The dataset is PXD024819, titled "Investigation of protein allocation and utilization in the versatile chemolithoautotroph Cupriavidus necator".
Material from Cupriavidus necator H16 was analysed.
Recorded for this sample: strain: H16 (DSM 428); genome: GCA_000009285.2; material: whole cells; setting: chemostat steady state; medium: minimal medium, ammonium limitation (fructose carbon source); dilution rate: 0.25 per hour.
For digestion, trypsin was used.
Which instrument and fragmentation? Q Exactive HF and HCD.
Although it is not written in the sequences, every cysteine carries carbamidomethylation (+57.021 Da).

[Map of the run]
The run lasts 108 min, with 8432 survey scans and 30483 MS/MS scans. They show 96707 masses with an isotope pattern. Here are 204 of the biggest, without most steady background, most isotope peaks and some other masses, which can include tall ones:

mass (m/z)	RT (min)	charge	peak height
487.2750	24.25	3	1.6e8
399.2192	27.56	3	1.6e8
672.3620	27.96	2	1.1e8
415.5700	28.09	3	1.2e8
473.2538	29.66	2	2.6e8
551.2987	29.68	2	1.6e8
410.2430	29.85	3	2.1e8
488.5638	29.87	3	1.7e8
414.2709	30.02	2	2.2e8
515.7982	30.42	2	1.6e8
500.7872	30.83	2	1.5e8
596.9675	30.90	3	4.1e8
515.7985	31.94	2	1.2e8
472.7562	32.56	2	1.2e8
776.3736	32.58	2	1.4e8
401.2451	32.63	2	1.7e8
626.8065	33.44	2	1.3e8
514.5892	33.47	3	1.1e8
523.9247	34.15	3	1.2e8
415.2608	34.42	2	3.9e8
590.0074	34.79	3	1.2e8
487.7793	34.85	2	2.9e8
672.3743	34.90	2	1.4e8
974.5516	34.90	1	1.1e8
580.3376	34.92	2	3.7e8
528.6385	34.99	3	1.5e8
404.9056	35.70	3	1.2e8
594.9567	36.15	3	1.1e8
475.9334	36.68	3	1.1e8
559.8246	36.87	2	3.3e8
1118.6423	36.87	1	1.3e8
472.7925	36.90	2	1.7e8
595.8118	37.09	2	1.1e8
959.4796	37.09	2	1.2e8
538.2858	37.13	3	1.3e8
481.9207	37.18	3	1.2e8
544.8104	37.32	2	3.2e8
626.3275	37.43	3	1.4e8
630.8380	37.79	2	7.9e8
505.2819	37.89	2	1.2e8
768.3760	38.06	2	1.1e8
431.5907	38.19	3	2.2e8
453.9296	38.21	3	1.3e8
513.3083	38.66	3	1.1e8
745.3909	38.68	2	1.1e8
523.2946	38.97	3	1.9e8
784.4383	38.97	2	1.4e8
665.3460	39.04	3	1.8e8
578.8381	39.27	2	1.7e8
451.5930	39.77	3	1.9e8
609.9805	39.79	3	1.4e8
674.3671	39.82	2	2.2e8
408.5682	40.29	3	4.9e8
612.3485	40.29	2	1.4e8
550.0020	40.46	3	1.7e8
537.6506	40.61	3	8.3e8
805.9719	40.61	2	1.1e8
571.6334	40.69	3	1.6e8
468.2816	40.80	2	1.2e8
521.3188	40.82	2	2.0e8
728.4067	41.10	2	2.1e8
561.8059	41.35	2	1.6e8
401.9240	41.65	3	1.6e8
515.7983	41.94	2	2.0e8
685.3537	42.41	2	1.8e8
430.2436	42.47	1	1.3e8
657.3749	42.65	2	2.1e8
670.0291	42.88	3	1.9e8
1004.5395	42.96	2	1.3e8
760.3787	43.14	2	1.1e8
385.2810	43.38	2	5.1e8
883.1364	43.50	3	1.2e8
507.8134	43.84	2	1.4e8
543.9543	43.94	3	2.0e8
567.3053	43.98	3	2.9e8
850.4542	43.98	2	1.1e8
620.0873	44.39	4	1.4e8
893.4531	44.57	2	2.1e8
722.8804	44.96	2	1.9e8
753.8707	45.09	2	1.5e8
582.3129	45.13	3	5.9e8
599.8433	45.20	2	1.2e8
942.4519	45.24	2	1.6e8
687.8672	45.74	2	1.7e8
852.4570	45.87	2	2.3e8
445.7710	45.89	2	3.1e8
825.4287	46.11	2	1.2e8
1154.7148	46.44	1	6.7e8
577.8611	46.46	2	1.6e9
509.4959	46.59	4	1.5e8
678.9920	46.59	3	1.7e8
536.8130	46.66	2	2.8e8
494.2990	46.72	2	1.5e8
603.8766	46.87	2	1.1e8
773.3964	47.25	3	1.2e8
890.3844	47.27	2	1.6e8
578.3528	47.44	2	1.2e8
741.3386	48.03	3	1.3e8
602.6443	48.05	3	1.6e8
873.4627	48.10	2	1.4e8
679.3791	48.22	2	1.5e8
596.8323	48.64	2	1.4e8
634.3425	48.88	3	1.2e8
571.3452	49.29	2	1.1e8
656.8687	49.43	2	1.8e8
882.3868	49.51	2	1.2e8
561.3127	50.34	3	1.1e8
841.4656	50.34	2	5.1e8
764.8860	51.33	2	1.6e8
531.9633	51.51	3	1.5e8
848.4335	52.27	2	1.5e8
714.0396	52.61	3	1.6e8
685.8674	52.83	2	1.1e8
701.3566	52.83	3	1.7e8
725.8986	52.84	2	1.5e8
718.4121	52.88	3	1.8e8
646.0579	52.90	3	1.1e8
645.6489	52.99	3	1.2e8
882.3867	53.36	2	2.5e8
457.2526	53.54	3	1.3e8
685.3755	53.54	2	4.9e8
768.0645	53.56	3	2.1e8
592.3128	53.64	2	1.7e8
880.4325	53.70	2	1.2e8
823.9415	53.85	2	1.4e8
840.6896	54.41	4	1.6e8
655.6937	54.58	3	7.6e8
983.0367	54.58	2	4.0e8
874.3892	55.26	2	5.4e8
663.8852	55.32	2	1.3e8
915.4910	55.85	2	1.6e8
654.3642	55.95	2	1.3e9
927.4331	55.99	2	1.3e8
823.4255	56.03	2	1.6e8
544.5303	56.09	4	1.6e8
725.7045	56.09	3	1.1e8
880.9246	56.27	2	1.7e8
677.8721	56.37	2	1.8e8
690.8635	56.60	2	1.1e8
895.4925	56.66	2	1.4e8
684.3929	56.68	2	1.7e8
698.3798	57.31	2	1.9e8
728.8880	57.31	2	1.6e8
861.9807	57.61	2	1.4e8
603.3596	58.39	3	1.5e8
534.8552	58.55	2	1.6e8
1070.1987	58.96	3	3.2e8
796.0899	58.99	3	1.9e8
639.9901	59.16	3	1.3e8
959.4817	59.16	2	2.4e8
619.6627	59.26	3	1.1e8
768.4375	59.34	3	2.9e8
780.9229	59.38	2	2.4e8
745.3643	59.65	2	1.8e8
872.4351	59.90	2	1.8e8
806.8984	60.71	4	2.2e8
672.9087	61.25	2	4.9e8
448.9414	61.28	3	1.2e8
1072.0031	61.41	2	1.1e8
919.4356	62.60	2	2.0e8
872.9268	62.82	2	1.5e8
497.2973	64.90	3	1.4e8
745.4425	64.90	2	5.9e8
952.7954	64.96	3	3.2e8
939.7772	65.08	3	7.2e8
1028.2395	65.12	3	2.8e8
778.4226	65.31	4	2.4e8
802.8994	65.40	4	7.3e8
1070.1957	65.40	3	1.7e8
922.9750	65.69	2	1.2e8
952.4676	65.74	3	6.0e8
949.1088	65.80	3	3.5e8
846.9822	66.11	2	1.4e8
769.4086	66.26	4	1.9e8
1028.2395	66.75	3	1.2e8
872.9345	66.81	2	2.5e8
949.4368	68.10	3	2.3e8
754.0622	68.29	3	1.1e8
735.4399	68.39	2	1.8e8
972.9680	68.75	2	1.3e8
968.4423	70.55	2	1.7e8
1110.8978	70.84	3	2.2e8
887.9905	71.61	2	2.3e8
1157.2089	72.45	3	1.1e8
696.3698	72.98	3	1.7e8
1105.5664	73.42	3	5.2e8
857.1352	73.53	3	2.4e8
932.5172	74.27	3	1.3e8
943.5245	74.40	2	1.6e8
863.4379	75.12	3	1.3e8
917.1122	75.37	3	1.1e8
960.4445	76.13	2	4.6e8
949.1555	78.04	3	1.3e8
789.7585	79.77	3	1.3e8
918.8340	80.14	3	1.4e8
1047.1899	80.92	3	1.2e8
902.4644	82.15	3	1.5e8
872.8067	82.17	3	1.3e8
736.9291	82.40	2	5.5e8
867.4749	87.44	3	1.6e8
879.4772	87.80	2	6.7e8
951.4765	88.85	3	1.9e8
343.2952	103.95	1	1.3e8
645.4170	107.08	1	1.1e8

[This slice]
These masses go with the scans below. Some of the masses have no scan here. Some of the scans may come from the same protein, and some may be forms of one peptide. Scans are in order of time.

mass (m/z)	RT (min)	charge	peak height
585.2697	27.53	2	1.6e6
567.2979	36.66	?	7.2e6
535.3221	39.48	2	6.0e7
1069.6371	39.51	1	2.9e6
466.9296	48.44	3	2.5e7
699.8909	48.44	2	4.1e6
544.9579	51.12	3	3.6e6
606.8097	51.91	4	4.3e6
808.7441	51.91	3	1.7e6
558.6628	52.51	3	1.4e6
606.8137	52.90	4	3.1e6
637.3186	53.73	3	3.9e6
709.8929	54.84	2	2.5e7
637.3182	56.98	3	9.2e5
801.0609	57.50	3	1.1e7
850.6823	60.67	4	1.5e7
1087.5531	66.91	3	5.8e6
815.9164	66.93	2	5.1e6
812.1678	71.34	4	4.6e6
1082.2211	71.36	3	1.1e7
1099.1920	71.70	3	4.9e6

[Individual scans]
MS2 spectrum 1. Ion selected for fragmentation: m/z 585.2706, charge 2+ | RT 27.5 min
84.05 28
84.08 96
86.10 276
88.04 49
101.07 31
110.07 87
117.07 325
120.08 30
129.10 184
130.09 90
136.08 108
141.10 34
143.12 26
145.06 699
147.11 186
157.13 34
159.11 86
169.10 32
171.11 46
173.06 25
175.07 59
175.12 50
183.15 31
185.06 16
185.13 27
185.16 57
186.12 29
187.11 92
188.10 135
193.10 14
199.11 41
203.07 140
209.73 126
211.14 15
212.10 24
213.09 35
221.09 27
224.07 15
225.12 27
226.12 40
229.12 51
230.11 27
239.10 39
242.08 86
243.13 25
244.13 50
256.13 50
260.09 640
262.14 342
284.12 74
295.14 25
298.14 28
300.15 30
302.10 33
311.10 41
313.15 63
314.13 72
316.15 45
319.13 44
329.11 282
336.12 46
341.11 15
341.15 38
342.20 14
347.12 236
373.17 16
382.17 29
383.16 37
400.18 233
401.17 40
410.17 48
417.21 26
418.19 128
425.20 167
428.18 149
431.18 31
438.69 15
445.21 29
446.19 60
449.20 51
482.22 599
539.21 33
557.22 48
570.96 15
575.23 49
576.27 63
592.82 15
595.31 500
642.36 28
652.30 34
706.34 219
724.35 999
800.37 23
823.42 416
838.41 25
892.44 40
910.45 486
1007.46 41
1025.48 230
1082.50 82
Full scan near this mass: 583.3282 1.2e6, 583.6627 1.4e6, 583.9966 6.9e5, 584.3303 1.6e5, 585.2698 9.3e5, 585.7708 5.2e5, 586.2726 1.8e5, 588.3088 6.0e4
ID: SGDSVELGYDK
Probability correct: 0.99
Annotated peaks:
* 84.05 = imm. E-H2O
* 84.08 = imm. K-NH3
* 86.10 = imm. L/I
* 88.04 = imm. D
* 117.07 = a2
* 129.10 = y1-H2O
* 130.09 = y1-NH3
* 136.08 = imm. Y
* 143.12 = internal-LG-CO
* 145.06 = b2
* 147.11 = y1
* 159.11 = internal-SV-CO
* 169.10 = internal-SV-H2O
* 171.11 = internal-LG
* 173.06 = internal-GD
* 175.07 = internal-DS-CO
* 185.06 = internal-DS-H2O
* 187.11 = internal-SV
* 193.10 = internal-GY-CO
* 203.07 = internal-DS
* 221.09 = internal-GY
* 225.12 = internal-EL-H2O
* 229.12 = internal-VE
* 242.08 = b3-H2O
* 243.13 = internal-EL
* 244.13 = y2-H2O
* 260.09 = b3
* 262.14 = y2
* 298.14 = internal-SVE-H2O
* 300.15 = internal-ELG
* 316.15 = internal-SVE
* 319.13 = a4
* 329.11 = b4-H2O
* 336.12 = internal-GYD
* 342.20 = internal-VEL
* 347.12 = b4
* 418.19 = a5
* 425.20 = y3
* 428.18 = b5-H2O
* 431.18 = internal-DSVE
* 446.19 = b5
* 449.20 = internal-LGYD
* 482.22 = y4
* 557.22 = b6-H2O
* 575.23 = b6
* 576.27 = p-H2O^2
* 595.31 = y5
* 706.34 = y6-H2O
* 724.35 = y6
* 823.42 = y7
* 892.44 = y8-H2O
* 910.45 = y8
* 1007.46 = y9-H2O
* 1025.48 = y9
* 1082.50 = y10

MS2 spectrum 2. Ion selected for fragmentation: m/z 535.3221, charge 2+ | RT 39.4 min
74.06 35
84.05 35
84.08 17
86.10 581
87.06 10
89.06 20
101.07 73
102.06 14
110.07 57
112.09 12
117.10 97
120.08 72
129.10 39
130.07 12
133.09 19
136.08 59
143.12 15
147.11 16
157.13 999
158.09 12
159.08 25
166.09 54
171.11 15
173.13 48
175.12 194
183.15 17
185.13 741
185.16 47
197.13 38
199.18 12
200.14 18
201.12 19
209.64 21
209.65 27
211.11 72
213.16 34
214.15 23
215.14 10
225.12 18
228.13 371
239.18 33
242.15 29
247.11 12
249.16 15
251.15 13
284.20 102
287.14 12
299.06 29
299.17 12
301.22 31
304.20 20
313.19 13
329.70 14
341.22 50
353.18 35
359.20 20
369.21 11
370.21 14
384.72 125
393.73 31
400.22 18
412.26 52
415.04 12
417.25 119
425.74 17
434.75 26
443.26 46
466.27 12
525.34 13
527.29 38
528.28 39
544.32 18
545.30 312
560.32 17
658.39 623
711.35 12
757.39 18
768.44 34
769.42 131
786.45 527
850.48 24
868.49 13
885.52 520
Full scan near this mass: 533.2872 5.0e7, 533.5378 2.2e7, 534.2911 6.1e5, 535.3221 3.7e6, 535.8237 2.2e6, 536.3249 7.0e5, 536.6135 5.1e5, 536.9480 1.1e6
ID: AIVQIQLER
Probability correct: 0.99
Annotated peaks:
* 84.05 = imm. E-H2O
* 86.10 = imm. L/I
* 101.07 = imm. Q
* 102.06 = imm. E
* 112.09 = imm. R-NH3
* 157.13 = a2
* 158.09 = y1-NH3
* 175.12 = y1
* 185.13 = b2
* 185.16 = internal-IV-CO
* 200.14 = internal-VQ-CO
* 213.16 = internal-IV
* 214.15 = internal-QI-CO
* 228.13 = internal-VQ
* 242.15 = internal-QI
* 284.20 = b3
* 287.14 = y2-NH3
* 329.70 = y5^2
* 341.22 = internal-IVQ
* 370.21 = internal-QIQ
* 384.72 = y6-H2O^2
* 393.73 = y6^2
* 400.22 = y3-NH3
* 412.26 = b4
* 417.25 = y3
* 434.75 = y7-NH3^2
* 443.26 = y7^2
* 525.34 = b5
* 527.29 = y4-H2O
* 528.28 = y4-NH3
* 545.30 = y4
* 658.39 = y5
* 768.44 = y6-H2O
* 769.42 = y6-NH3
* 786.45 = y6
* 868.49 = y7-NH3
* 885.52 = y7

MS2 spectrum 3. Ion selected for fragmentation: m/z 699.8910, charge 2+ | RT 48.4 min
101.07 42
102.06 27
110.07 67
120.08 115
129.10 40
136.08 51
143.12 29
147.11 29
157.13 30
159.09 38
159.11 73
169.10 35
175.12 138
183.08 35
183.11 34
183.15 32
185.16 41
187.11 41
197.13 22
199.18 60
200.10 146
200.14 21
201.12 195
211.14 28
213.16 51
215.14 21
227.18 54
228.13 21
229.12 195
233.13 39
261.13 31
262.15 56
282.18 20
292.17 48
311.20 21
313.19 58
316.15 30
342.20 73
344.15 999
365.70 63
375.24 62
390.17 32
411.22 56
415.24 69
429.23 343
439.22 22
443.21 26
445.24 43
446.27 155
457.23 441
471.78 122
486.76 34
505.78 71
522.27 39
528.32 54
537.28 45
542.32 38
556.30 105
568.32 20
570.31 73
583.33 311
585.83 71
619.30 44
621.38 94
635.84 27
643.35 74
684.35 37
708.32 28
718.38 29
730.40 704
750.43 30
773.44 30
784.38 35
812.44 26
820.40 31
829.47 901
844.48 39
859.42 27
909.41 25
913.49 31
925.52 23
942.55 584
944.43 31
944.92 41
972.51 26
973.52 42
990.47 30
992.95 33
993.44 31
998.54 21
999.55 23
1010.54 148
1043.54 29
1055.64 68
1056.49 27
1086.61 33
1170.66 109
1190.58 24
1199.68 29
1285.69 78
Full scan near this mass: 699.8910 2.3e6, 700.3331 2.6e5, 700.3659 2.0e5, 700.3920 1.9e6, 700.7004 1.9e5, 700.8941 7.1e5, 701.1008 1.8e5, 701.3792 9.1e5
ID: IDDIIVFHALSR
Probability correct: 0.99
Annotated peaks:
* 110.07 = imm. H
* 120.08 = imm. F
* 175.12 = y1
* 185.16 = internal-IV-CO
* 199.18 = internal-II-CO
* 201.12 = a2
* 213.16 = internal-IV
* 227.18 = internal-II
* 229.12 = b2
* 262.15 = y2
* 316.15 = a3
* 342.20 = internal-DII
* 344.15 = b3
* 365.70 = y6^2
* 375.24 = y3
* 415.24 = y7^2
* 429.23 = a4
* 439.22 = b4-H2O
* 446.27 = y4
* 457.23 = b4
* 471.78 = y8^2
* 528.32 = y9^2
* 542.32 = a5
* 570.31 = b5
* 583.33 = y5
* 585.83 = y10^2
* 643.35 = y11^2
* 730.40 = y6
* 812.44 = y7-NH3
* 829.47 = y7
* 925.52 = y8-NH3
* 942.55 = y8
* 1055.64 = y9
* 1170.66 = y10
* 1285.69 = y11
Apparently also in the isolation window: VSIM[+15.9949]LEETGLPYEPHLVR, charge 3, m/z 700.37; its peaks: b2 187.11, y5 621.38, y6 750.43, y7 913.49, y8 1010.54

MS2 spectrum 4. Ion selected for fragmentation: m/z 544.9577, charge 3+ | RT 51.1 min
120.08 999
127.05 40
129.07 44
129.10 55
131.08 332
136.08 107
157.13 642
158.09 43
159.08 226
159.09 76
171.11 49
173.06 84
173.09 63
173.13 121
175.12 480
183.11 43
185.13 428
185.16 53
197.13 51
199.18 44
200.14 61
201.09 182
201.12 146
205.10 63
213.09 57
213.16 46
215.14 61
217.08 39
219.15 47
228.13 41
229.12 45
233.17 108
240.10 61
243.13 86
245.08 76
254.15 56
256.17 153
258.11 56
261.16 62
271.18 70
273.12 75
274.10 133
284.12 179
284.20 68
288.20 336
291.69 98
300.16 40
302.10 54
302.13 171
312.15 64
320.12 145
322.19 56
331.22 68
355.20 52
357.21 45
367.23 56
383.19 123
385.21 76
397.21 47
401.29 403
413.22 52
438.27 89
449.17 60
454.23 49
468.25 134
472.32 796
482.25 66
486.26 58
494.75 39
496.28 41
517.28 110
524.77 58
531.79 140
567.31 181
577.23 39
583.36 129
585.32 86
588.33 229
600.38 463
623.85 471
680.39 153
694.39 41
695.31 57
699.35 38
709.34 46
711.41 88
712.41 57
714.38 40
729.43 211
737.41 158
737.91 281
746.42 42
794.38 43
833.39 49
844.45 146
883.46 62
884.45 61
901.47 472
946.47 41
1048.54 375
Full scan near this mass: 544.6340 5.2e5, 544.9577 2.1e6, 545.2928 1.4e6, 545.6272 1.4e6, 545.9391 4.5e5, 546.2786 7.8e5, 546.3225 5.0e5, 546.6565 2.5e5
ID: ALAETVFGDEQAIIR
Probability correct: 0.99
Annotated peaks:
* 120.08 = imm. F
* 157.13 = a2
* 158.09 = y1-NH3
* 173.06 = internal-GD
* 173.09 = internal-AE-CO
* 173.13 = internal-TV-CO
* 175.12 = y1
* 183.11 = internal-TV-H2O
* 185.13 = b2
* 201.09 = internal-AE
* 201.12 = internal-TV
* 205.10 = internal-FG
* 217.08 = internal-DE-CO
* 240.10 = internal-EQ-H2O
* 245.08 = internal-DE
* 256.17 = b3
* 258.11 = internal-EQ
* 271.18 = y2-NH3
* 284.12 = internal-AET-H2O
* 288.20 = y2
* 302.10 = internal-GDE
* 302.13 = internal-AET
* 320.12 = internal-FGD
* 357.21 = a4
* 385.21 = b4
* 401.29 = y3
* 449.17 = internal-FGDE
* 468.25 = b5-H2O
* 472.32 = y4
* 486.26 = b5
* 524.77 = y9^2
* 567.31 = b6-H2O
* 583.36 = y5-NH3
* 585.32 = b6
* 600.38 = y5
* 711.41 = y6-H2O
* 712.41 = y6-NH3
* 714.38 = b7-H2O
* 729.43 = y6
* 844.45 = y7
* 883.46 = y8-H2O
* 884.45 = y8-NH3
* 901.47 = y8
* 1048.54 = y9

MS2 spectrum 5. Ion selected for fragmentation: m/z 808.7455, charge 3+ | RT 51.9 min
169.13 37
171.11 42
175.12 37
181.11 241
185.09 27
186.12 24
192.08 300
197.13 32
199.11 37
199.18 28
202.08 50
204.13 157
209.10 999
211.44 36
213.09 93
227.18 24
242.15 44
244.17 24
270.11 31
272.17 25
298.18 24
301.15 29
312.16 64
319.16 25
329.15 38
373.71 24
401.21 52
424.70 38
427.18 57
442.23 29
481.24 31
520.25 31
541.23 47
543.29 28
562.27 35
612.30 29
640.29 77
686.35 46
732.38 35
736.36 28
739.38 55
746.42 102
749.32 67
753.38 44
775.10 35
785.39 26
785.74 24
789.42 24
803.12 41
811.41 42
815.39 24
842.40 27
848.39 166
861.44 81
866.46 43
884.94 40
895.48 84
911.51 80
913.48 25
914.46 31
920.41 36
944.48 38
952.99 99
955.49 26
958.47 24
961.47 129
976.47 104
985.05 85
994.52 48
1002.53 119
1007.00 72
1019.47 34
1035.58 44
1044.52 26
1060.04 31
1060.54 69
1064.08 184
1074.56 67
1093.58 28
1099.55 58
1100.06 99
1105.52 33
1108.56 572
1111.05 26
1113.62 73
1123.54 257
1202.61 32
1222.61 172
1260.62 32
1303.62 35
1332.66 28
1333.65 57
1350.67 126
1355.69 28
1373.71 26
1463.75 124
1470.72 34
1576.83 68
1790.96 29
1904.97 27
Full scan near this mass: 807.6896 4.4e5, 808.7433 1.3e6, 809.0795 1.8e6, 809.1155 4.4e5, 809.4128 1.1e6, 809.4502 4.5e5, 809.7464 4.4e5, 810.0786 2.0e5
ID: AHPDVN[+0.9840]NVLLQVFDDGRLTDGK
Probability correct: 0.95
Annotated peaks:
* 181.11 = a2
* 185.09 = internal-PD-CO
* 186.12 = y2-H2O
* 199.18 = internal-LL-CO
* 204.13 = y2
* 209.10 = b2
* 213.09 = internal-PD
* 227.18 = internal-LL
* 242.15 = internal-LQ
* 301.15 = y3-H2O
* 312.16 = internal-PDV
* 319.16 = y3
* 329.15 = internal-VN[+0.9840]N
* 373.71 = y7^2
* 424.70 = b8^2
* 427.18 = internal-PDVN[+0.9840]
* 442.23 = internal-N[+0.9840]NVL
* 481.24 = b9^2
* 520.25 = b5
* 541.23 = internal-PDVN[+0.9840]N
* 562.27 = y10^2
* 640.29 = internal-PDVN[+0.9840]NV
* 732.38 = y13^2
* 739.38 = y20^3
* 746.42 = y7
* 749.32 = b7
* 848.39 = b8
* 861.44 = y8
* 895.48 = y16^2
* 944.48 = y17-NH3^2
* 952.99 = y17^2
* 961.47 = b9
* 976.47 = y9
* 1002.53 = y18^2
* 1060.04 = y19^2
* 1060.54 = y19^2 M+1
* 1074.56 = b10
* 1099.55 = y20-H2O^2
* 1100.06 = y20-NH3^2
* 1105.52 = y10-H2O
* 1108.56 = y20^2
* 1111.05 = b20^2
* 1123.54 = y10
* 1202.61 = b11
* 1222.61 = y11
* 1332.66 = y12-H2O
* 1333.65 = y12-NH3
* 1350.67 = y12
* 1463.75 = y13
* 1576.83 = y14
* 1904.97 = y17

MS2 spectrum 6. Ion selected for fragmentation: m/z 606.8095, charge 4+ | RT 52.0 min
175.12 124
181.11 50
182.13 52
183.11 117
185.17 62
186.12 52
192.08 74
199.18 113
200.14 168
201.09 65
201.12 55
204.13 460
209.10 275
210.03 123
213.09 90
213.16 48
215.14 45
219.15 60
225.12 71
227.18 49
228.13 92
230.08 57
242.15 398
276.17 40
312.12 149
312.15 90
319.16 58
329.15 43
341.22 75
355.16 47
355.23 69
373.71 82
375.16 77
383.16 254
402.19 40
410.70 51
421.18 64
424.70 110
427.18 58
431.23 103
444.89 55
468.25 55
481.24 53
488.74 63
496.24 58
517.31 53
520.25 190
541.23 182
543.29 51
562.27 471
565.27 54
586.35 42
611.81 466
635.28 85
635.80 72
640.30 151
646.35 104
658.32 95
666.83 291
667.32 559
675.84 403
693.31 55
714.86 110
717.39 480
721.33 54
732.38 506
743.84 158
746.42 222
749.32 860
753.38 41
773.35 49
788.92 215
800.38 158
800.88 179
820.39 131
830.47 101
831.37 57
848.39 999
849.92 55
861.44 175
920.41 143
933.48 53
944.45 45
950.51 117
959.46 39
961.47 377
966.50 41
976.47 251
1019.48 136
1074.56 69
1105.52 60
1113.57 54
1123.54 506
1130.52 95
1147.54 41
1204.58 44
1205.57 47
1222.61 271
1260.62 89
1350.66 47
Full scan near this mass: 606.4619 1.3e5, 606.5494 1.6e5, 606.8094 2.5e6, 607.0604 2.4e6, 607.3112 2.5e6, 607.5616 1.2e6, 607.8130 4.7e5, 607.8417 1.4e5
Same neutral mass as scan 5, in a different charge state and at about the same time. The peaks in common include scan 5's y7^2, y8, y9, y10, y10^2, y11, y12 and y13^2.
ID: AHPDVN[+0.9840]NVLLQVFDDGRLTDGK
Probability correct: 0.90
Alternatives: AHPDVNN[+0.9840]VLLQVFDDGRLTDGK (prob. 0.05)
Annotated peaks (best match):
* 181.11 = a2
* 185.17 = internal-VL-CO
* 186.12 = y2-H2O
* 199.18 = internal-LL-CO
* 200.14 = internal-QV-CO
* 204.13 = y2
* 209.10 = b2
* 213.09 = internal-PD
* 213.16 = internal-VL
* 215.14 = internal-LT
* 227.18 = internal-LL
* 228.13 = internal-QV
* 230.08 = internal-N[+0.9840]N
* 242.15 = internal-LQ
* 312.15 = internal-PDV
* 319.16 = y3
* 329.15 = internal-VN[+0.9840]N
* 341.22 = internal-LQV
* 355.23 = internal-LLQ
* 373.71 = y7^2
* 375.16 = b7^2
* 421.18 = b4
* 424.70 = b8^2
* 427.18 = internal-PDVN[+0.9840]
* 431.23 = y8^2
* 481.24 = b9^2
* 488.74 = y9^2
* 520.25 = b5
* 541.23 = internal-PDVN[+0.9840]N
* 562.27 = y10^2
* 611.81 = y11^2
* 635.28 = b6
* 640.30 = internal-PDVN[+0.9840]NV
* 666.83 = y12-H2O^2
* 667.32 = y12-NH3^2
* 675.84 = y12^2
* 721.33 = a7
* 732.38 = y13^2
* 746.42 = y7
* 749.32 = b7
* 788.92 = y14^2
* 820.39 = a8
* 831.37 = b8-NH3
* 848.39 = b8
* 861.44 = y8
* 933.48 = a9
* 944.45 = b9-NH3
* 961.47 = b9
* 976.47 = y9
* 1074.56 = b10
* 1105.52 = y10-H2O
* 1123.54 = y10
* 1222.61 = y11
* 1350.66 = y12

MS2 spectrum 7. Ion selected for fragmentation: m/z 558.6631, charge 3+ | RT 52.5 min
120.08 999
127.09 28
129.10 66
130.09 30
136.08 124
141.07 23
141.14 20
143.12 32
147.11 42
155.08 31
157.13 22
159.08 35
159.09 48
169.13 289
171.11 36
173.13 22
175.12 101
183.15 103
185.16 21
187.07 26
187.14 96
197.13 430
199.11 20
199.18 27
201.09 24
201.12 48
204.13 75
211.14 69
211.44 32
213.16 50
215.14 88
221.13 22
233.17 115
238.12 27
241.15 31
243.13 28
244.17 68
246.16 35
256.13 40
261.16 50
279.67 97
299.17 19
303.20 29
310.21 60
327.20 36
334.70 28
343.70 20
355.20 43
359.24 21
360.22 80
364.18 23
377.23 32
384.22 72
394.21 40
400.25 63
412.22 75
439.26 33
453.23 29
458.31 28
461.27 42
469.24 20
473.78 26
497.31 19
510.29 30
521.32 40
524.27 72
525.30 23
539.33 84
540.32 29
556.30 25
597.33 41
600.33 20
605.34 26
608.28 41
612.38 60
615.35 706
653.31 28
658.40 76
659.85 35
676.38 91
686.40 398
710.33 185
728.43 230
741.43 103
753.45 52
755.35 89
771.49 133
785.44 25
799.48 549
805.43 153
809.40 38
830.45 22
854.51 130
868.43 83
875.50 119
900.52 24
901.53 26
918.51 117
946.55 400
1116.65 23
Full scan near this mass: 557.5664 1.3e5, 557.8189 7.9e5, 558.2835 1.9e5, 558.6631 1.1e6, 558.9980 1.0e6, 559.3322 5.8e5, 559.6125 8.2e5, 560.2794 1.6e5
ID: RPIATFLFLGPTGVGK
Probability correct: 0.99
Annotated peaks:
* 120.08 = imm. F
* 127.09 = internal-GP-CO
* 129.10 = y1-H2O
* 130.09 = y1-NH3
* 141.07 = internal-TG-H2O
* 143.12 = internal-LG-CO
* 147.11 = y1
* 155.08 = internal-GP
* 159.08 = internal-TG
* 171.11 = internal-LG
* 175.12 = b3-H2O^2
* 183.15 = internal-PI-CO
* 199.11 = internal-PT
* 204.13 = y2
* 211.14 = internal-PI
* 238.12 = internal-GPT-H2O
* 256.13 = internal-GPT
* 261.16 = b5-H2O^2
* 279.67 = y6^2
* 299.17 = y7-H2O^2
* 303.20 = y3
* 334.70 = b6-H2O^2
* 343.70 = b6^2
* 355.20 = internal-PTGV
* 360.22 = y4
* 400.25 = b7^2
* 412.22 = internal-PTGVG
* 461.27 = y5
* 473.78 = b8^2
* 521.32 = b5-H2O
* 539.33 = b5
* 540.32 = y6-H2O
* 597.33 = y7-H2O
* 615.35 = y7
* 658.40 = a6
* 686.40 = b6
* 728.43 = y8
* 771.49 = a7
* 799.48 = b7
* 875.50 = y9
* 946.55 = b8
* 1116.65 = b10

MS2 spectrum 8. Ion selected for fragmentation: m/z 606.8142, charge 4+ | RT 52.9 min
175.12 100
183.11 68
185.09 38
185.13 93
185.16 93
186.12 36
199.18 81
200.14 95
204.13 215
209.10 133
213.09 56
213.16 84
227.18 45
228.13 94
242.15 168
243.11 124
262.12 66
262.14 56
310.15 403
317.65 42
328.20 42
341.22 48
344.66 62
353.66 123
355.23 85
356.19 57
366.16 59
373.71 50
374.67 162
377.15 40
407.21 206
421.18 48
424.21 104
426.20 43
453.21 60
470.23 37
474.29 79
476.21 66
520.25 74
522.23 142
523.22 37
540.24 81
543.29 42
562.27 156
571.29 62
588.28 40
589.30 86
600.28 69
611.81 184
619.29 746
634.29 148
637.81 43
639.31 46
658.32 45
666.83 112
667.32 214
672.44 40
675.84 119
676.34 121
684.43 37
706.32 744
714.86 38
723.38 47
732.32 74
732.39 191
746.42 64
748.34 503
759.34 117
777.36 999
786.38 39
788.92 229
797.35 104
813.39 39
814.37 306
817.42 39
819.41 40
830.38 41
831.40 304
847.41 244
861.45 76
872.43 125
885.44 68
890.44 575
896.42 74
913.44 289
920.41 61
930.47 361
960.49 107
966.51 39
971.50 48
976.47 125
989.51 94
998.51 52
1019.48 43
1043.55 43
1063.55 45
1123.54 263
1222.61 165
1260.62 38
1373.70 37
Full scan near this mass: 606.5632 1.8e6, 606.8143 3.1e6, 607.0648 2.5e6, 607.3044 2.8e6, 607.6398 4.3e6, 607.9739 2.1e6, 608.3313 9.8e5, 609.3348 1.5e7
ID: AHPDVNNVLLQVFDDGRLTDGK as its M+1 isotope
Probability correct: 0.99
Annotated peaks:
* 186.12 = y2-H2O
* 204.13 = y2
* 209.10 = b2
* 317.65 = b6^2
* 341.22 = internal-LQV
* 355.23 = internal-LLQ
* 366.16 = b7-NH3^2
* 373.71 = y7^2
* 374.67 = b7^2
* 421.18 = b4
* 424.21 = b8^2
* 426.20 = internal-PDVN
* 520.25 = b5
* 540.24 = internal-PDVNN
* 562.27 = y10^2
* 611.81 = y11^2
* 634.29 = b6
* 639.31 = internal-PDVNNV
* 666.83 = y12-H2O^2
* 667.32 = y12-NH3^2
* 675.84 = y12^2
* 676.34 = y12^2 M+1
* 723.38 = y13-H2O^2
* 746.42 = y7
* 748.34 = b7
* 788.92 = y14^2
* 819.41 = a8
* 830.38 = b8-NH3
* 847.41 = b8
* 861.45 = y8
* 960.49 = b9
* 976.47 = y9
* 1123.54 = y10
* 1222.61 = y11

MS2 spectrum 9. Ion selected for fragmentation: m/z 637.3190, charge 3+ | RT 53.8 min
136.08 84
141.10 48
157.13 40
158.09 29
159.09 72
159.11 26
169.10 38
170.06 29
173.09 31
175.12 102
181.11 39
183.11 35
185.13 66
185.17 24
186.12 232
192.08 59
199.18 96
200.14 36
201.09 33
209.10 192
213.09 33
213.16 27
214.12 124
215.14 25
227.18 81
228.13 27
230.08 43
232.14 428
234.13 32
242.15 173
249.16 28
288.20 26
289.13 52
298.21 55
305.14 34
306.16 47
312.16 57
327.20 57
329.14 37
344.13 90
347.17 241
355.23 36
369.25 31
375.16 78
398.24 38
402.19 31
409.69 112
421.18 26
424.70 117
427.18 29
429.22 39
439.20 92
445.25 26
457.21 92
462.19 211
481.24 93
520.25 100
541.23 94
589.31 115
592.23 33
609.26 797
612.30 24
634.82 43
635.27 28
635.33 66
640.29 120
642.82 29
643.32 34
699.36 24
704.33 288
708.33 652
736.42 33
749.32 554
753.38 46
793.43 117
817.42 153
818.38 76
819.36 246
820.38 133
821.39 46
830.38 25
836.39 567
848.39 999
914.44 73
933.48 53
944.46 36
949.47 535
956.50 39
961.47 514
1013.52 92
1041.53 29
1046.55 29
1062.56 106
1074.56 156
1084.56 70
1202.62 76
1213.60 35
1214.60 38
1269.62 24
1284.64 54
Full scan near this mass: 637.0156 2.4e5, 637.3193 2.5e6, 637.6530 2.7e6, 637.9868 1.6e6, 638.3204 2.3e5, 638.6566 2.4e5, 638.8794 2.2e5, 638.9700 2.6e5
Relative to scan 6, the neutral mass is about 514.27 Da lighter. Recurring here: that scan's b6, b7, b7^2, b8, b8^2, b9, b9^2 and b10. Moved by the same mass, divided by the ion's charge: scan 6's y7 to 232.14 (y2 here), y8 to 347.17 (y3 here), y9 to 462.19 (y4 here), y10 to 609.26 (y5 here), y10^2 to 305.14 (y5^2 here).
ID: AHPDVN[+0.9840]NVLLQVFDDGR
Probability correct: 0.65
Alternatives: AHPDVNN[+0.9840]VLLQVFDDGR (prob. 0.30)
Annotated peaks (best match):
* 158.09 = y1-NH3
* 175.12 = y1
* 181.11 = a2
* 185.17 = internal-VL-CO
* 186.12 = internal-NV-CO
* 199.18 = internal-LL-CO
* 200.14 = internal-QV-CO
* 209.10 = b2
* 213.09 = internal-PD
* 213.16 = internal-VL
* 214.12 = internal-NV
* 227.18 = internal-LL
* 228.13 = internal-QV
* 230.08 = internal-N[+0.9840]N
* 232.14 = y2
* 242.15 = internal-LQ
* 305.14 = y5^2
* 312.16 = internal-PDV
* 327.20 = internal-NVL
* 329.14 = internal-VN[+0.9840]N
* 347.17 = y3
* 355.23 = internal-LLQ
* 375.16 = b7^2
* 409.69 = y7-H2O^2
* 421.18 = b4
* 424.70 = b8^2
* 427.18 = internal-PDVN[+0.9840]
* 462.19 = y4
* 481.24 = b9^2
* 520.25 = b5
* 541.23 = internal-PDVN[+0.9840]N
* 592.23 = y5-NH3
* 609.26 = y5
* 635.27 = b6
* 640.29 = internal-PDVN[+0.9840]NV
* 708.33 = y6
* 749.32 = b7
* 818.38 = y7-H2O
* 819.36 = y7-NH3
* 830.38 = b8-H2O
* 836.39 = y7
* 848.39 = b8
* 933.48 = a9
* 949.47 = y8
* 961.47 = b9
* 1062.56 = y9
* 1074.56 = b10
* 1202.62 = b11

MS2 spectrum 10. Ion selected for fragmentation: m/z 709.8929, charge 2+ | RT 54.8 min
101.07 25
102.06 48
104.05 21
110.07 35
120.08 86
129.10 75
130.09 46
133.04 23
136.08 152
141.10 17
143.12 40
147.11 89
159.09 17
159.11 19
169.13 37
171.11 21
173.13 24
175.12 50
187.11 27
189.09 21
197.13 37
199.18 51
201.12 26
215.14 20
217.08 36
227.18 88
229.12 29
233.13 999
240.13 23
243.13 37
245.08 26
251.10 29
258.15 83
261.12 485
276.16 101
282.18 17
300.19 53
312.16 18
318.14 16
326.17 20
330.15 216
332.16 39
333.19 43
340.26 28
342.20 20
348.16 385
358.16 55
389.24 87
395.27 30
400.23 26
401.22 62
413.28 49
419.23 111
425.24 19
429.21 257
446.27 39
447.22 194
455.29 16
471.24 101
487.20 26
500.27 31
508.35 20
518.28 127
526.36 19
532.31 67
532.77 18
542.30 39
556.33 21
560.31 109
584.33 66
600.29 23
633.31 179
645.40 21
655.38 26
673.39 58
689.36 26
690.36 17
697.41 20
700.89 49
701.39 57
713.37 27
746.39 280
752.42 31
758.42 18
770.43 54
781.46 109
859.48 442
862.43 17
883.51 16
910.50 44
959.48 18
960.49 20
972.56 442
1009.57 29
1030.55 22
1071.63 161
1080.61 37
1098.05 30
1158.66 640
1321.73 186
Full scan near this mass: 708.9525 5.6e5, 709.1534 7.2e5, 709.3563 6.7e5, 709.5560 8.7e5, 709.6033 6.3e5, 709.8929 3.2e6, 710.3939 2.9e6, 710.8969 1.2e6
ID: PYSVILLDEIEK
Probability correct: 0.99
Annotated peaks:
* 102.06 = imm. E
* 129.10 = y1-H2O
* 130.09 = y1-NH3
* 136.08 = imm. Y
* 147.11 = y1
* 159.11 = internal-SV-CO
* 187.11 = internal-SV
* 199.18 = internal-IL-CO
* 201.12 = internal-LD-CO
* 215.14 = internal-EI-CO
* 217.08 = internal-DE-CO
* 227.18 = internal-IL
* 229.12 = internal-LD
* 233.13 = a2
* 243.13 = internal-EI
* 245.08 = internal-DE
* 251.10 = internal-YS
* 258.15 = y2-H2O
* 261.12 = b2
* 276.16 = y2
* 282.18 = internal-SVI-H2O
* 300.19 = internal-SVI
* 330.15 = b3-H2O
* 340.26 = internal-ILL
* 342.20 = internal-LLD
* 348.16 = b3
* 358.16 = internal-LDE
* 389.24 = y3
* 413.28 = internal-SVIL
* 419.23 = a4
* 429.21 = b4-H2O
* 447.22 = b4
* 455.29 = internal-ILLD
* 471.24 = internal-LLDE
* 487.20 = internal-DEIE
* 500.27 = y4-H2O
* 518.28 = y4
* 532.31 = a5
* 542.30 = b5-H2O
* 560.31 = b5
* 633.31 = y5
* 645.40 = a6
* 655.38 = b6-H2O
* 673.39 = b6
* 700.89 = p-H2O^2
* 701.39 = p-H2O^2 M+1
* 746.39 = y6
* 859.48 = y7
* 972.56 = y8
* 1030.55 = b9
* 1071.63 = y9
* 1158.66 = y10
* 1321.73 = y11

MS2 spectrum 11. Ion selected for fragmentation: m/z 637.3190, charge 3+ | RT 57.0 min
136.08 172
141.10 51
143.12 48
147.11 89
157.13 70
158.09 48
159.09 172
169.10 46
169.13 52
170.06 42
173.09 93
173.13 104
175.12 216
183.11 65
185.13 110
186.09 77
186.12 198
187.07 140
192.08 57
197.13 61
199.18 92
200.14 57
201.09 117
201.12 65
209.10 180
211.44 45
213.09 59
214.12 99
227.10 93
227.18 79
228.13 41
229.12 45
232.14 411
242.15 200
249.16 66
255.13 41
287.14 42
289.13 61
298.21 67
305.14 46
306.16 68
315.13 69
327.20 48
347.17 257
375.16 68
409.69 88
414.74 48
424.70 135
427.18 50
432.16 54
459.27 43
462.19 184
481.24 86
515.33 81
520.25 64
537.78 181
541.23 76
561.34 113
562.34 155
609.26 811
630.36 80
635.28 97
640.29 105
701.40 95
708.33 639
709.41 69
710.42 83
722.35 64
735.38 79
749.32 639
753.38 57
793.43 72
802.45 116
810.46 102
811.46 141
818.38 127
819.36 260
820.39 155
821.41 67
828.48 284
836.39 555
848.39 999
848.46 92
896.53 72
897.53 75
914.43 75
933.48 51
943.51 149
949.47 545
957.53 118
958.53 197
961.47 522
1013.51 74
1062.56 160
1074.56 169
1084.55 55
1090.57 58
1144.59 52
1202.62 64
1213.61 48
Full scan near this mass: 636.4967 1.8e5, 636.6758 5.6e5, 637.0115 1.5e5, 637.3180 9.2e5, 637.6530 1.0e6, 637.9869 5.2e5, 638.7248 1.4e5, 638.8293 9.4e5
Relative to scan 6, this peptide measures about 514.27 Da lighter. Shared peaks include that scan's b6, b7, b7^2, b8, b8^2, b9, b9^2 and b10. Moved by the same mass, divided by the ion's charge: scan 6's y7 to 232.14 (y2 here), y8 to 347.17 (y3 here), y9 to 462.19 (y4 here), y10 to 609.26 (y5 here), y10^2 to 305.14 (y5^2 here).
ID: AHPDVN[+0.9840]NVLLQVFDDGR
Probability correct: 0.90
Alternatives: AHPDVNN[+0.9840]VLLQVFDDGR (prob. 0.10)
Annotated peaks (best match):
* 158.09 = y1-NH3
* 175.12 = y1
* 186.12 = internal-NV-CO
* 199.18 = internal-LL-CO
* 200.14 = internal-QV-CO
* 209.10 = b2
* 213.09 = internal-PD
* 214.12 = internal-NV
* 227.18 = internal-LL
* 228.13 = internal-QV
* 232.14 = y2
* 242.15 = internal-LQ
* 305.14 = y5^2
* 306.16 = b3
* 327.20 = internal-NVL
* 347.17 = y3
* 375.16 = b7^2
* 409.69 = y7-H2O^2
* 424.70 = b8^2
* 427.18 = internal-PDVN[+0.9840]
* 462.19 = y4
* 481.24 = b9^2
* 520.25 = b5
* 537.78 = b10^2
* 541.23 = internal-PDVN[+0.9840]N
* 609.26 = y5
* 635.28 = b6
* 640.29 = internal-PDVN[+0.9840]NV
* 708.33 = y6
* 749.32 = b7
* 818.38 = y7-H2O
* 819.36 = y7-NH3
* 836.39 = y7
* 848.39 = b8
* 933.48 = a9
* 949.47 = y8
* 961.47 = b9
* 1062.56 = y9
* 1074.56 = b10
* 1144.59 = y10-NH3
* 1202.62 = b11

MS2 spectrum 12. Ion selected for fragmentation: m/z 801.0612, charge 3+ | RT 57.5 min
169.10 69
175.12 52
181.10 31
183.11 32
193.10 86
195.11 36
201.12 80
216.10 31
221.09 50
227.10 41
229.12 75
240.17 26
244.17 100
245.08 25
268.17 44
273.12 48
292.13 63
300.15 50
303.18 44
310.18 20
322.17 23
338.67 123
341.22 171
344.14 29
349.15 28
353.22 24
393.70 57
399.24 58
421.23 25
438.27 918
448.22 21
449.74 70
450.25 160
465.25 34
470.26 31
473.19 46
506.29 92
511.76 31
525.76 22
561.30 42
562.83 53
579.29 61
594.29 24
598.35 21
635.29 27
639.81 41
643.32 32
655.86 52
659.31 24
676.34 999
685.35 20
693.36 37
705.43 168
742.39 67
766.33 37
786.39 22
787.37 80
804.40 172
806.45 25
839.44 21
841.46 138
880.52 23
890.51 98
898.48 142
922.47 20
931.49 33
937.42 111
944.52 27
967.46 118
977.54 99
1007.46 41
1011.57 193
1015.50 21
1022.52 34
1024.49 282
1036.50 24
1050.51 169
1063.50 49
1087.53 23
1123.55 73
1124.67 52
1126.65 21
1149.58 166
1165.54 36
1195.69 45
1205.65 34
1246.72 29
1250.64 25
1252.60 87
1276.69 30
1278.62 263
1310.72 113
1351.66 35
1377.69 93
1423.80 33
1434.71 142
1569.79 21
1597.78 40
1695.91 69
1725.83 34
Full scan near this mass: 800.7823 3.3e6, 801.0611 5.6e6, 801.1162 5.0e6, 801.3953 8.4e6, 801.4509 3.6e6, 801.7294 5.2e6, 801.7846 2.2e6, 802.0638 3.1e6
ID: LDDELVDHLVEVGYQPEFGAR
Probability correct: 0.99
Annotated peaks:
* 175.12 = y1
* 193.10 = internal-GY-CO
* 201.12 = a2
* 221.09 = internal-GY
* 227.10 = internal-PE
* 229.12 = b2
* 245.08 = internal-DE
* 292.13 = internal-YQ
* 303.18 = y3
* 338.67 = y6^2
* 344.14 = b3
* 349.15 = internal-GYQ
* 393.70 = y7-H2O^2
* 448.22 = internal-VGYQ
* 450.25 = y4
* 465.25 = internal-LVDH
* 473.19 = b4
* 525.76 = b9^2
* 579.29 = y5
* 639.81 = b11^2
* 659.31 = y6-NH3
* 676.34 = y6
* 685.35 = b6
* 786.39 = y7-H2O
* 787.37 = y7-NH3
* 804.40 = y7
* 937.42 = b8
* 967.46 = y8
* 1007.46 = y9-NH3
* 1022.52 = a9
* 1024.49 = y9
* 1050.51 = b9
* 1123.55 = y10
* 1149.58 = b10
* 1252.60 = y11
* 1278.62 = b11
* 1351.66 = y12
* 1377.69 = b12
* 1434.71 = b13
* 1569.79 = a14
* 1597.78 = b14
* 1725.83 = b15
Apparently also in the isolation window: RELPM[+15.9949]VVGLLADLSGQPAVPPPK, charge 3, m/z 800.78; its peaks: y2 244.17, y3 341.22, b3 399.24, y4 438.27, b5 643.32, y7 705.43, b6 742.39, b7 841.46, y9 890.51, b8 898.48, y10 977.54, b9 1011.57, b11 1195.69, y12 1205.65, y13 1276.69, b12 1310.72, b13 1423.80, b16 1695.91

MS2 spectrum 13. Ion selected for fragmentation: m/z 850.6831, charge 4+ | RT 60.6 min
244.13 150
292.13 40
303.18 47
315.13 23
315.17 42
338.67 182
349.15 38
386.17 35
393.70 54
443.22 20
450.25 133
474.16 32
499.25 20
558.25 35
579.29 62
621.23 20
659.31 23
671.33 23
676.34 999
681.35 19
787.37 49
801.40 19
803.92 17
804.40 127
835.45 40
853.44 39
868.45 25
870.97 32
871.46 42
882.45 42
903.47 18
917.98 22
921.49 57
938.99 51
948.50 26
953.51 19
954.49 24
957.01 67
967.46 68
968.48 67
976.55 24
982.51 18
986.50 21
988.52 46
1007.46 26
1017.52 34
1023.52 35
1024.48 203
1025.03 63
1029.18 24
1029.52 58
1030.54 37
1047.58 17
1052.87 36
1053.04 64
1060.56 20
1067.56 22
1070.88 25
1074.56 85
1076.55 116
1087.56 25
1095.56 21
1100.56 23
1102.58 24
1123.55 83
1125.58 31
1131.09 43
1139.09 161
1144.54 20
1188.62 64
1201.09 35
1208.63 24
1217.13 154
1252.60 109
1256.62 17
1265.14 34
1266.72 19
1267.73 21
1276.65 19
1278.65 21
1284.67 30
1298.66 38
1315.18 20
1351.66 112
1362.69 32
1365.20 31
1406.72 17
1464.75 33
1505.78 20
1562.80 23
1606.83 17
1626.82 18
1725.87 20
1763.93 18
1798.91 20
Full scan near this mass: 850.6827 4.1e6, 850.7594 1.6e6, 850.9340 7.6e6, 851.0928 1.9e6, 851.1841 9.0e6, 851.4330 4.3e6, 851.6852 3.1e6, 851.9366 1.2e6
Relative to scan 12, the neutral mass is about 998.54 Da heavier. Recurring here: that scan's y6, y6^2, y7, y8, y9, y10, y11 and y12. Moved by the same mass, divided by the ion's charge: that scan's b9^2 to 1025.03 (b19^2 here), b11^2 to 1139.09 (b21^2 here).
ID: TAAAQDITVKLDDELVDHLVEVGYQPEFGAR
Probability correct: 0.99
Annotated peaks:
* 244.13 = b3
* 292.13 = internal-YQ
* 303.18 = y3
* 315.13 = internal-AQD
* 315.17 = b4
* 338.67 = y6^2
* 349.15 = internal-GYQ
* 386.17 = internal-AAQD
* 393.70 = y7-H2O^2
* 443.22 = b5
* 450.25 = y4
* 558.25 = b6
* 579.29 = y5
* 659.31 = y6-NH3
* 671.33 = b7
* 676.34 = y6
* 787.37 = y7-NH3
* 801.40 = y14^2
* 804.40 = y7
* 853.44 = b9-H2O
* 967.46 = y8
* 968.48 = b18^2
* 986.50 = y26^3
* 1007.46 = y9-NH3
* 1024.48 = y9
* 1025.03 = b19^2
* 1029.18 = y27^3
* 1029.52 = y18^2
* 1052.87 = y28^3
* 1074.56 = b20^2
* 1076.55 = y29^3
* 1123.55 = y10
* 1139.09 = b21^2
* 1144.54 = y20^2
* 1188.62 = b22^2
* 1201.09 = y21^2
* 1217.13 = b23^2
* 1252.60 = y11
* 1256.62 = y22-NH3^2
* 1265.14 = y22^2
* 1298.66 = b24^2
* 1351.66 = y12
* 1362.69 = b25^2
* 1365.20 = y24^2
* 1464.75 = y13
* 1798.91 = b17

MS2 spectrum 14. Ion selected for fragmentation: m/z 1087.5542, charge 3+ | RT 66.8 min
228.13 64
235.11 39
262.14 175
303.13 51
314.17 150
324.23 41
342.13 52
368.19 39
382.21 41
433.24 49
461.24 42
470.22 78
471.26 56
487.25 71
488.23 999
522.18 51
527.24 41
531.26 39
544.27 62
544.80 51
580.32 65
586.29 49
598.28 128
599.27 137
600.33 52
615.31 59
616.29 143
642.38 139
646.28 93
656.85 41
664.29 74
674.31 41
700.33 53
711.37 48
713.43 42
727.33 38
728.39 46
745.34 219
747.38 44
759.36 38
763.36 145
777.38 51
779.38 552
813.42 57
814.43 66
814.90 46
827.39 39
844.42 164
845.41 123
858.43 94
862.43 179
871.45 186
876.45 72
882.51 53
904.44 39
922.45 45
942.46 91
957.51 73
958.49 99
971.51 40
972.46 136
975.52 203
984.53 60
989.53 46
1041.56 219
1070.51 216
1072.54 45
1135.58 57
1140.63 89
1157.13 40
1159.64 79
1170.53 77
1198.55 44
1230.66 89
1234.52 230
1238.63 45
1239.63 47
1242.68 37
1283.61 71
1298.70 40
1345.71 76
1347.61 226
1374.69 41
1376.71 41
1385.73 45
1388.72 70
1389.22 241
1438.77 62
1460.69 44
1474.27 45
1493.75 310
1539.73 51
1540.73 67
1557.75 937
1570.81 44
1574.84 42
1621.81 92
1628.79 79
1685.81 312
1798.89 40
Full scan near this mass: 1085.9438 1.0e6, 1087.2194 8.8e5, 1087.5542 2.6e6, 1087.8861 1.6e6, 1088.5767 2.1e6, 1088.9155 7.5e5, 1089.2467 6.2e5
ID: VVDFSNTVIIATSNLGAPIIM[+15.9949]DNLEQPEDK as its M+1 isotope
Probability correct: 0.99
Annotated peaks:
* 228.13 = internal-NL
* 235.11 = internal-FS
* 262.14 = y2
* 303.13 = internal-SNT
* 314.17 = b3
* 324.23 = internal-PII
* 342.13 = internal-PED
* 433.24 = a4
* 461.24 = b4
* 470.22 = y4-H2O
* 471.26 = internal-PIIM[+15.9949]
* 488.23 = y4
* 586.29 = internal-PIIM[+15.9949]D
* 598.28 = y5-H2O
* 599.27 = y5-NH3
* 616.29 = y5
* 674.31 = y11^2
* 700.33 = internal-PIIM[+15.9949]DN
* 727.33 = y6-H2O
* 745.34 = y6
* 763.36 = b7
* 779.38 = y13^2
* 814.90 = y14^2
* 844.42 = b8-H2O
* 845.41 = b8-NH3
* 858.43 = y7
* 862.43 = b8
* 957.51 = b9-H2O
* 958.49 = b9-NH3
* 972.46 = y8
* 975.52 = b9
* 1159.64 = b11
* 1170.53 = y10-CH4SO
* 1234.52 = y10
* 1242.68 = b12-H2O
* 1283.61 = y11-CH4SO
* 1347.61 = y11
* 1460.69 = y12
* 1493.75 = y13-CH4SO
* 1539.73 = y13-H2O
* 1540.73 = y13-NH3
* 1557.75 = y13
* 1574.84 = b15
* 1621.81 = y15-CH4SO
* 1628.79 = y14
* 1685.81 = y15
* 1798.89 = y16

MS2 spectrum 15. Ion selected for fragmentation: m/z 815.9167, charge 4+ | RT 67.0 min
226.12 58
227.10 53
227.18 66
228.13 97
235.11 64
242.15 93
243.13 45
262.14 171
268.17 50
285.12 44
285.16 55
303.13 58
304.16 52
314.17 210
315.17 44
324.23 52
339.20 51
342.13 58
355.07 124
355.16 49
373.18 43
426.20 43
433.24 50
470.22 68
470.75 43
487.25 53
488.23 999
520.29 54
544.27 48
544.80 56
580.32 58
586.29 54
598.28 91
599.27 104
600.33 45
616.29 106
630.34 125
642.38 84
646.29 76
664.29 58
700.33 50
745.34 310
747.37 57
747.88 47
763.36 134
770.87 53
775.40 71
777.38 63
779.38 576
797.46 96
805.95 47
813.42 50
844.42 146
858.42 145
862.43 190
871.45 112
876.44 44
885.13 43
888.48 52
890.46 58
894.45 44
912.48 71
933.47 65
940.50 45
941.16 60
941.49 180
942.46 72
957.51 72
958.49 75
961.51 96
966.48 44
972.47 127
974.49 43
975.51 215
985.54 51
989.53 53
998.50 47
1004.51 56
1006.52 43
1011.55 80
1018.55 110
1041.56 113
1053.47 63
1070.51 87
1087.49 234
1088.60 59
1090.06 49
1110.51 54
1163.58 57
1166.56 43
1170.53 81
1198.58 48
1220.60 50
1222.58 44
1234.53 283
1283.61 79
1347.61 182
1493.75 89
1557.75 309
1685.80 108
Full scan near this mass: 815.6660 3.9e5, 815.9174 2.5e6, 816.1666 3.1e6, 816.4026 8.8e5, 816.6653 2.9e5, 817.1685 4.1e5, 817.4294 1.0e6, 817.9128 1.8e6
ID: VVDFSNTVIIATSNLGAPIIM[+15.9949]DNLEQPEDK as its M+1 isotope
Probability correct: 0.99
Annotated peaks:
* 226.12 = internal-QP
* 227.10 = internal-PE
* 227.18 = internal-II
* 228.13 = internal-NL
* 235.11 = internal-FS
* 242.15 = internal-LGA
* 243.13 = internal-LE
* 262.14 = y2
* 285.12 = internal-SNT-H2O
* 285.16 = internal-NLG
* 303.13 = internal-SNT
* 314.17 = b3
* 315.17 = internal-NTV
* 324.23 = internal-PII
* 339.20 = internal-LGAP
* 342.13 = internal-PED
* 355.16 = internal-EQP
* 373.18 = y6^2
* 470.22 = y4-H2O
* 488.23 = y4
* 586.29 = internal-PIIM[+15.9949]D
* 598.28 = y5-H2O
* 599.27 = y5-NH3
* 616.29 = y5
* 700.33 = internal-PIIM[+15.9949]DN
* 745.34 = y6
* 763.36 = b7
* 770.87 = y13-NH3^2
* 779.38 = y13^2
* 844.42 = b8-H2O
* 858.42 = y7
* 862.43 = b8
* 957.51 = b9-H2O
* 958.49 = b9-NH3
* 972.47 = y8
* 975.51 = b9
* 1087.49 = y9
* 1088.60 = b10
* 1170.53 = y10-CH4SO
* 1234.53 = y10
* 1283.61 = y11-CH4SO
* 1347.61 = y11
* 1493.75 = y13-CH4SO
* 1557.75 = y13
* 1685.80 = y15

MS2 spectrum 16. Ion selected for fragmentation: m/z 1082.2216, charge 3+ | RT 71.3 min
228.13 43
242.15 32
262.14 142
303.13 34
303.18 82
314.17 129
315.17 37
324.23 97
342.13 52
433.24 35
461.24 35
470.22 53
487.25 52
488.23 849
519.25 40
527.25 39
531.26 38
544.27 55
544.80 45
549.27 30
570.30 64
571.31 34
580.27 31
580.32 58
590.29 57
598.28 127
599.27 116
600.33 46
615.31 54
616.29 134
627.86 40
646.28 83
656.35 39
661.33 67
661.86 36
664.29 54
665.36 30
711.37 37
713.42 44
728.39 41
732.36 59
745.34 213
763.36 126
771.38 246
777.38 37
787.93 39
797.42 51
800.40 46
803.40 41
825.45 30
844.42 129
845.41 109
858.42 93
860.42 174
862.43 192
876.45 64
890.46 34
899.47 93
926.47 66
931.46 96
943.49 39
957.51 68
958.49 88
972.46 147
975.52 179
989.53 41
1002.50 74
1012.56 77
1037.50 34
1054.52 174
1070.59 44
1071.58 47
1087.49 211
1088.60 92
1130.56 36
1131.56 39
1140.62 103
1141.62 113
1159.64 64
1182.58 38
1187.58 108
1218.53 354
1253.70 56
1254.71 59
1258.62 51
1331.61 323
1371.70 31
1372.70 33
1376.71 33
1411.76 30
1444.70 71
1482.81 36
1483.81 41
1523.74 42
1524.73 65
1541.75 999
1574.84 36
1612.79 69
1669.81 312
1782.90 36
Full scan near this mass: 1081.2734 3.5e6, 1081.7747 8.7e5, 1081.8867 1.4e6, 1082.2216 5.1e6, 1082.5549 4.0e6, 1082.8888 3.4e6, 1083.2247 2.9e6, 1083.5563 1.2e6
ID: VVDFSNTVIIATSNLGAPIIMDNLEQPEDK as its M+1 isotope
Probability correct: 0.99
Annotated peaks:
* 228.13 = internal-NL
* 242.15 = internal-LGA
* 262.14 = y2
* 303.13 = internal-SNT
* 314.17 = b3
* 315.17 = internal-NTV
* 324.23 = internal-PII
* 342.13 = internal-PED
* 433.24 = a4
* 461.24 = b4
* 470.22 = y4-H2O
* 488.23 = y4
* 570.30 = internal-PIIMD
* 598.28 = y5-H2O
* 599.27 = y5-NH3
* 616.29 = y5
* 745.34 = y6
* 763.36 = b7
* 771.38 = y13^2
* 844.42 = b8-H2O
* 845.41 = b8-NH3
* 858.42 = y7
* 862.43 = b8
* 957.51 = b9-H2O
* 958.49 = b9-NH3
* 972.46 = y8
* 975.52 = b9
* 1070.59 = b10-H2O
* 1071.58 = b10-NH3
* 1087.49 = y9
* 1088.60 = b10
* 1141.62 = b11-H2O
* 1159.64 = b11
* 1218.53 = y10
* 1331.61 = y11
* 1444.70 = y12
* 1523.74 = y13-H2O
* 1524.73 = y13-NH3
* 1541.75 = y13
* 1574.84 = b15
* 1612.79 = y14
* 1669.81 = y15
* 1782.90 = y16

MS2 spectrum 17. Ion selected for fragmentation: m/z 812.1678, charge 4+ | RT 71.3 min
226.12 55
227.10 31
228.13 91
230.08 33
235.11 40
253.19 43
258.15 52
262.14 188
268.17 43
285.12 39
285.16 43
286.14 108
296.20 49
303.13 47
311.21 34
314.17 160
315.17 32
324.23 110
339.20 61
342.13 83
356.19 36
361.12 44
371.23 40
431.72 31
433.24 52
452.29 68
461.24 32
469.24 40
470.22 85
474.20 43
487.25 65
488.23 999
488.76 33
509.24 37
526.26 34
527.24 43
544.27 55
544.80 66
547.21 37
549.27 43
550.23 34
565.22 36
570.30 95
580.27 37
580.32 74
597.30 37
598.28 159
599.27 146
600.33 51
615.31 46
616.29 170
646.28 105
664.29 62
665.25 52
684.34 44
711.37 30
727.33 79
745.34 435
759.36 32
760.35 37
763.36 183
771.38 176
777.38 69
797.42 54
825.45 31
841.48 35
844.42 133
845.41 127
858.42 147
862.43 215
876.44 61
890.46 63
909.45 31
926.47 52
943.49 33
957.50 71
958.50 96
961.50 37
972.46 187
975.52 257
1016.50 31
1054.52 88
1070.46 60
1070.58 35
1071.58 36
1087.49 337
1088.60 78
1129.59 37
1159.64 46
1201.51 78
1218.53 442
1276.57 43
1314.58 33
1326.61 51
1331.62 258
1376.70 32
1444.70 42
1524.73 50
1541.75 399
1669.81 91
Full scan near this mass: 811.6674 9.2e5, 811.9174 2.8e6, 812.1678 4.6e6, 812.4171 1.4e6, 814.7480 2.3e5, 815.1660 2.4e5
ID: VVDFSNTVIIATSNLGAPIIMDNLEQPEDK as its M+2 isotope
Probability correct: 0.99
Annotated peaks:
* 226.12 = internal-QP
* 227.10 = internal-PE
* 228.13 = internal-NL
* 230.08 = internal-DN
* 235.11 = internal-FS
* 262.14 = y2
* 285.12 = internal-SNT-H2O
* 285.16 = internal-NLG
* 303.13 = internal-SNT
* 314.17 = b3
* 315.17 = internal-NTV
* 324.23 = internal-PII
* 339.20 = internal-LGAP
* 342.13 = internal-PED
* 356.19 = internal-NLGA
* 361.12 = internal-MDN
* 433.24 = a4
* 461.24 = b4
* 470.22 = y4-H2O
* 474.20 = internal-IMDN
* 488.23 = y4
* 570.30 = internal-PIIMD
* 598.28 = y5-H2O
* 599.27 = y5-NH3
* 616.29 = y5
* 684.34 = internal-PIIMDN
* 727.33 = y6-H2O
* 745.34 = y6
* 763.36 = b7
* 771.38 = y13^2
* 844.42 = b8-H2O
* 845.41 = b8-NH3
* 858.42 = y7
* 862.43 = b8
* 957.50 = b9-H2O
* 958.50 = b9-NH3
* 972.46 = y8
* 975.52 = b9
* 1070.46 = y9-NH3
* 1070.58 = b10-H2O
* 1071.58 = b10-NH3
* 1087.49 = y9
* 1088.60 = b10
* 1159.64 = b11
* 1201.51 = y10-NH3
* 1218.53 = y10
* 1314.58 = y11-NH3
* 1331.62 = y11
* 1444.70 = y12
* 1524.73 = y13-NH3
* 1541.75 = y13
* 1669.81 = y15

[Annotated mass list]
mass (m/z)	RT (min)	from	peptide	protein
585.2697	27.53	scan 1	SGDSVELGYDK	clpC2
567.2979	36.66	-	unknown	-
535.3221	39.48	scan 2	AIVQIQLER	clpC2
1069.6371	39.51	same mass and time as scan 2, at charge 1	AIVQIQLER	clpC2
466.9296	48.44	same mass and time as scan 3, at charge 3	IDDIIVFHALSR	clpC2
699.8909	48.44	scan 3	IDDIIVFHALSR	clpC2
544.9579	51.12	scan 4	ALAETVFGDEQAIIR	clpC2
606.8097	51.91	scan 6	AHPDVN[+0.9840]NVLLQVFDDGRLTDGK (site uncertain)	clpC2
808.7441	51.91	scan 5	AHPDVN[+0.9840]NVLLQVFDDGRLTDGK	clpC2
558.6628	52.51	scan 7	RPIATFLFLGPTGVGK	clpC2
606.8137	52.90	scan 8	AHPDVNNVLLQVFDDGRLTDGK as its M+1 isotope	clpC2
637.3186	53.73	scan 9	AHPDVN[+0.9840]NVLLQVFDDGR (site uncertain)	clpC2
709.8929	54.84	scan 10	PYSVILLDEIEK	clpC2
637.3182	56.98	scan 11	AHPDVN[+0.9840]NVLLQVFDDGR (site uncertain)	clpC2
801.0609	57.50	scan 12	LDDELVDHLVEVGYQPEFGAR	clpC2
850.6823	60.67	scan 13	TAAAQDITVKLDDELVDHLVEVGYQPEFGAR	clpC2
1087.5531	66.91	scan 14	VVDFSNTVIIATSNLGAPIIM[+15.9949]DNLEQPEDK as its M+1 isotope	clpC2
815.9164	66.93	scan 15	VVDFSNTVIIATSNLGAPIIM[+15.9949]DNLEQPEDK as its M+1 isotope	clpC2
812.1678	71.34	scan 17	VVDFSNTVIIATSNLGAPIIMDNLEQPEDK as its M+2 isotope	clpC2
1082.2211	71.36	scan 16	VVDFSNTVIIATSNLGAPIIMDNLEQPEDK as its M+1 isotope	clpC2
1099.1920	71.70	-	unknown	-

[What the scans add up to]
- Scans 1, 2, 3, 4, 5, 6, 7, 8, 9, 10, 11, 12, 13, 14, 15, 16 and 17: 11 peptides of ATP-dependent Clp protease ATP-binding subunit (clpC2, Q0K1F3). These scans cover residues 623-638, 644-658, 697-730, 733-762, 789-800, 805-813, 817-847 and 872-882 of its 924 residues.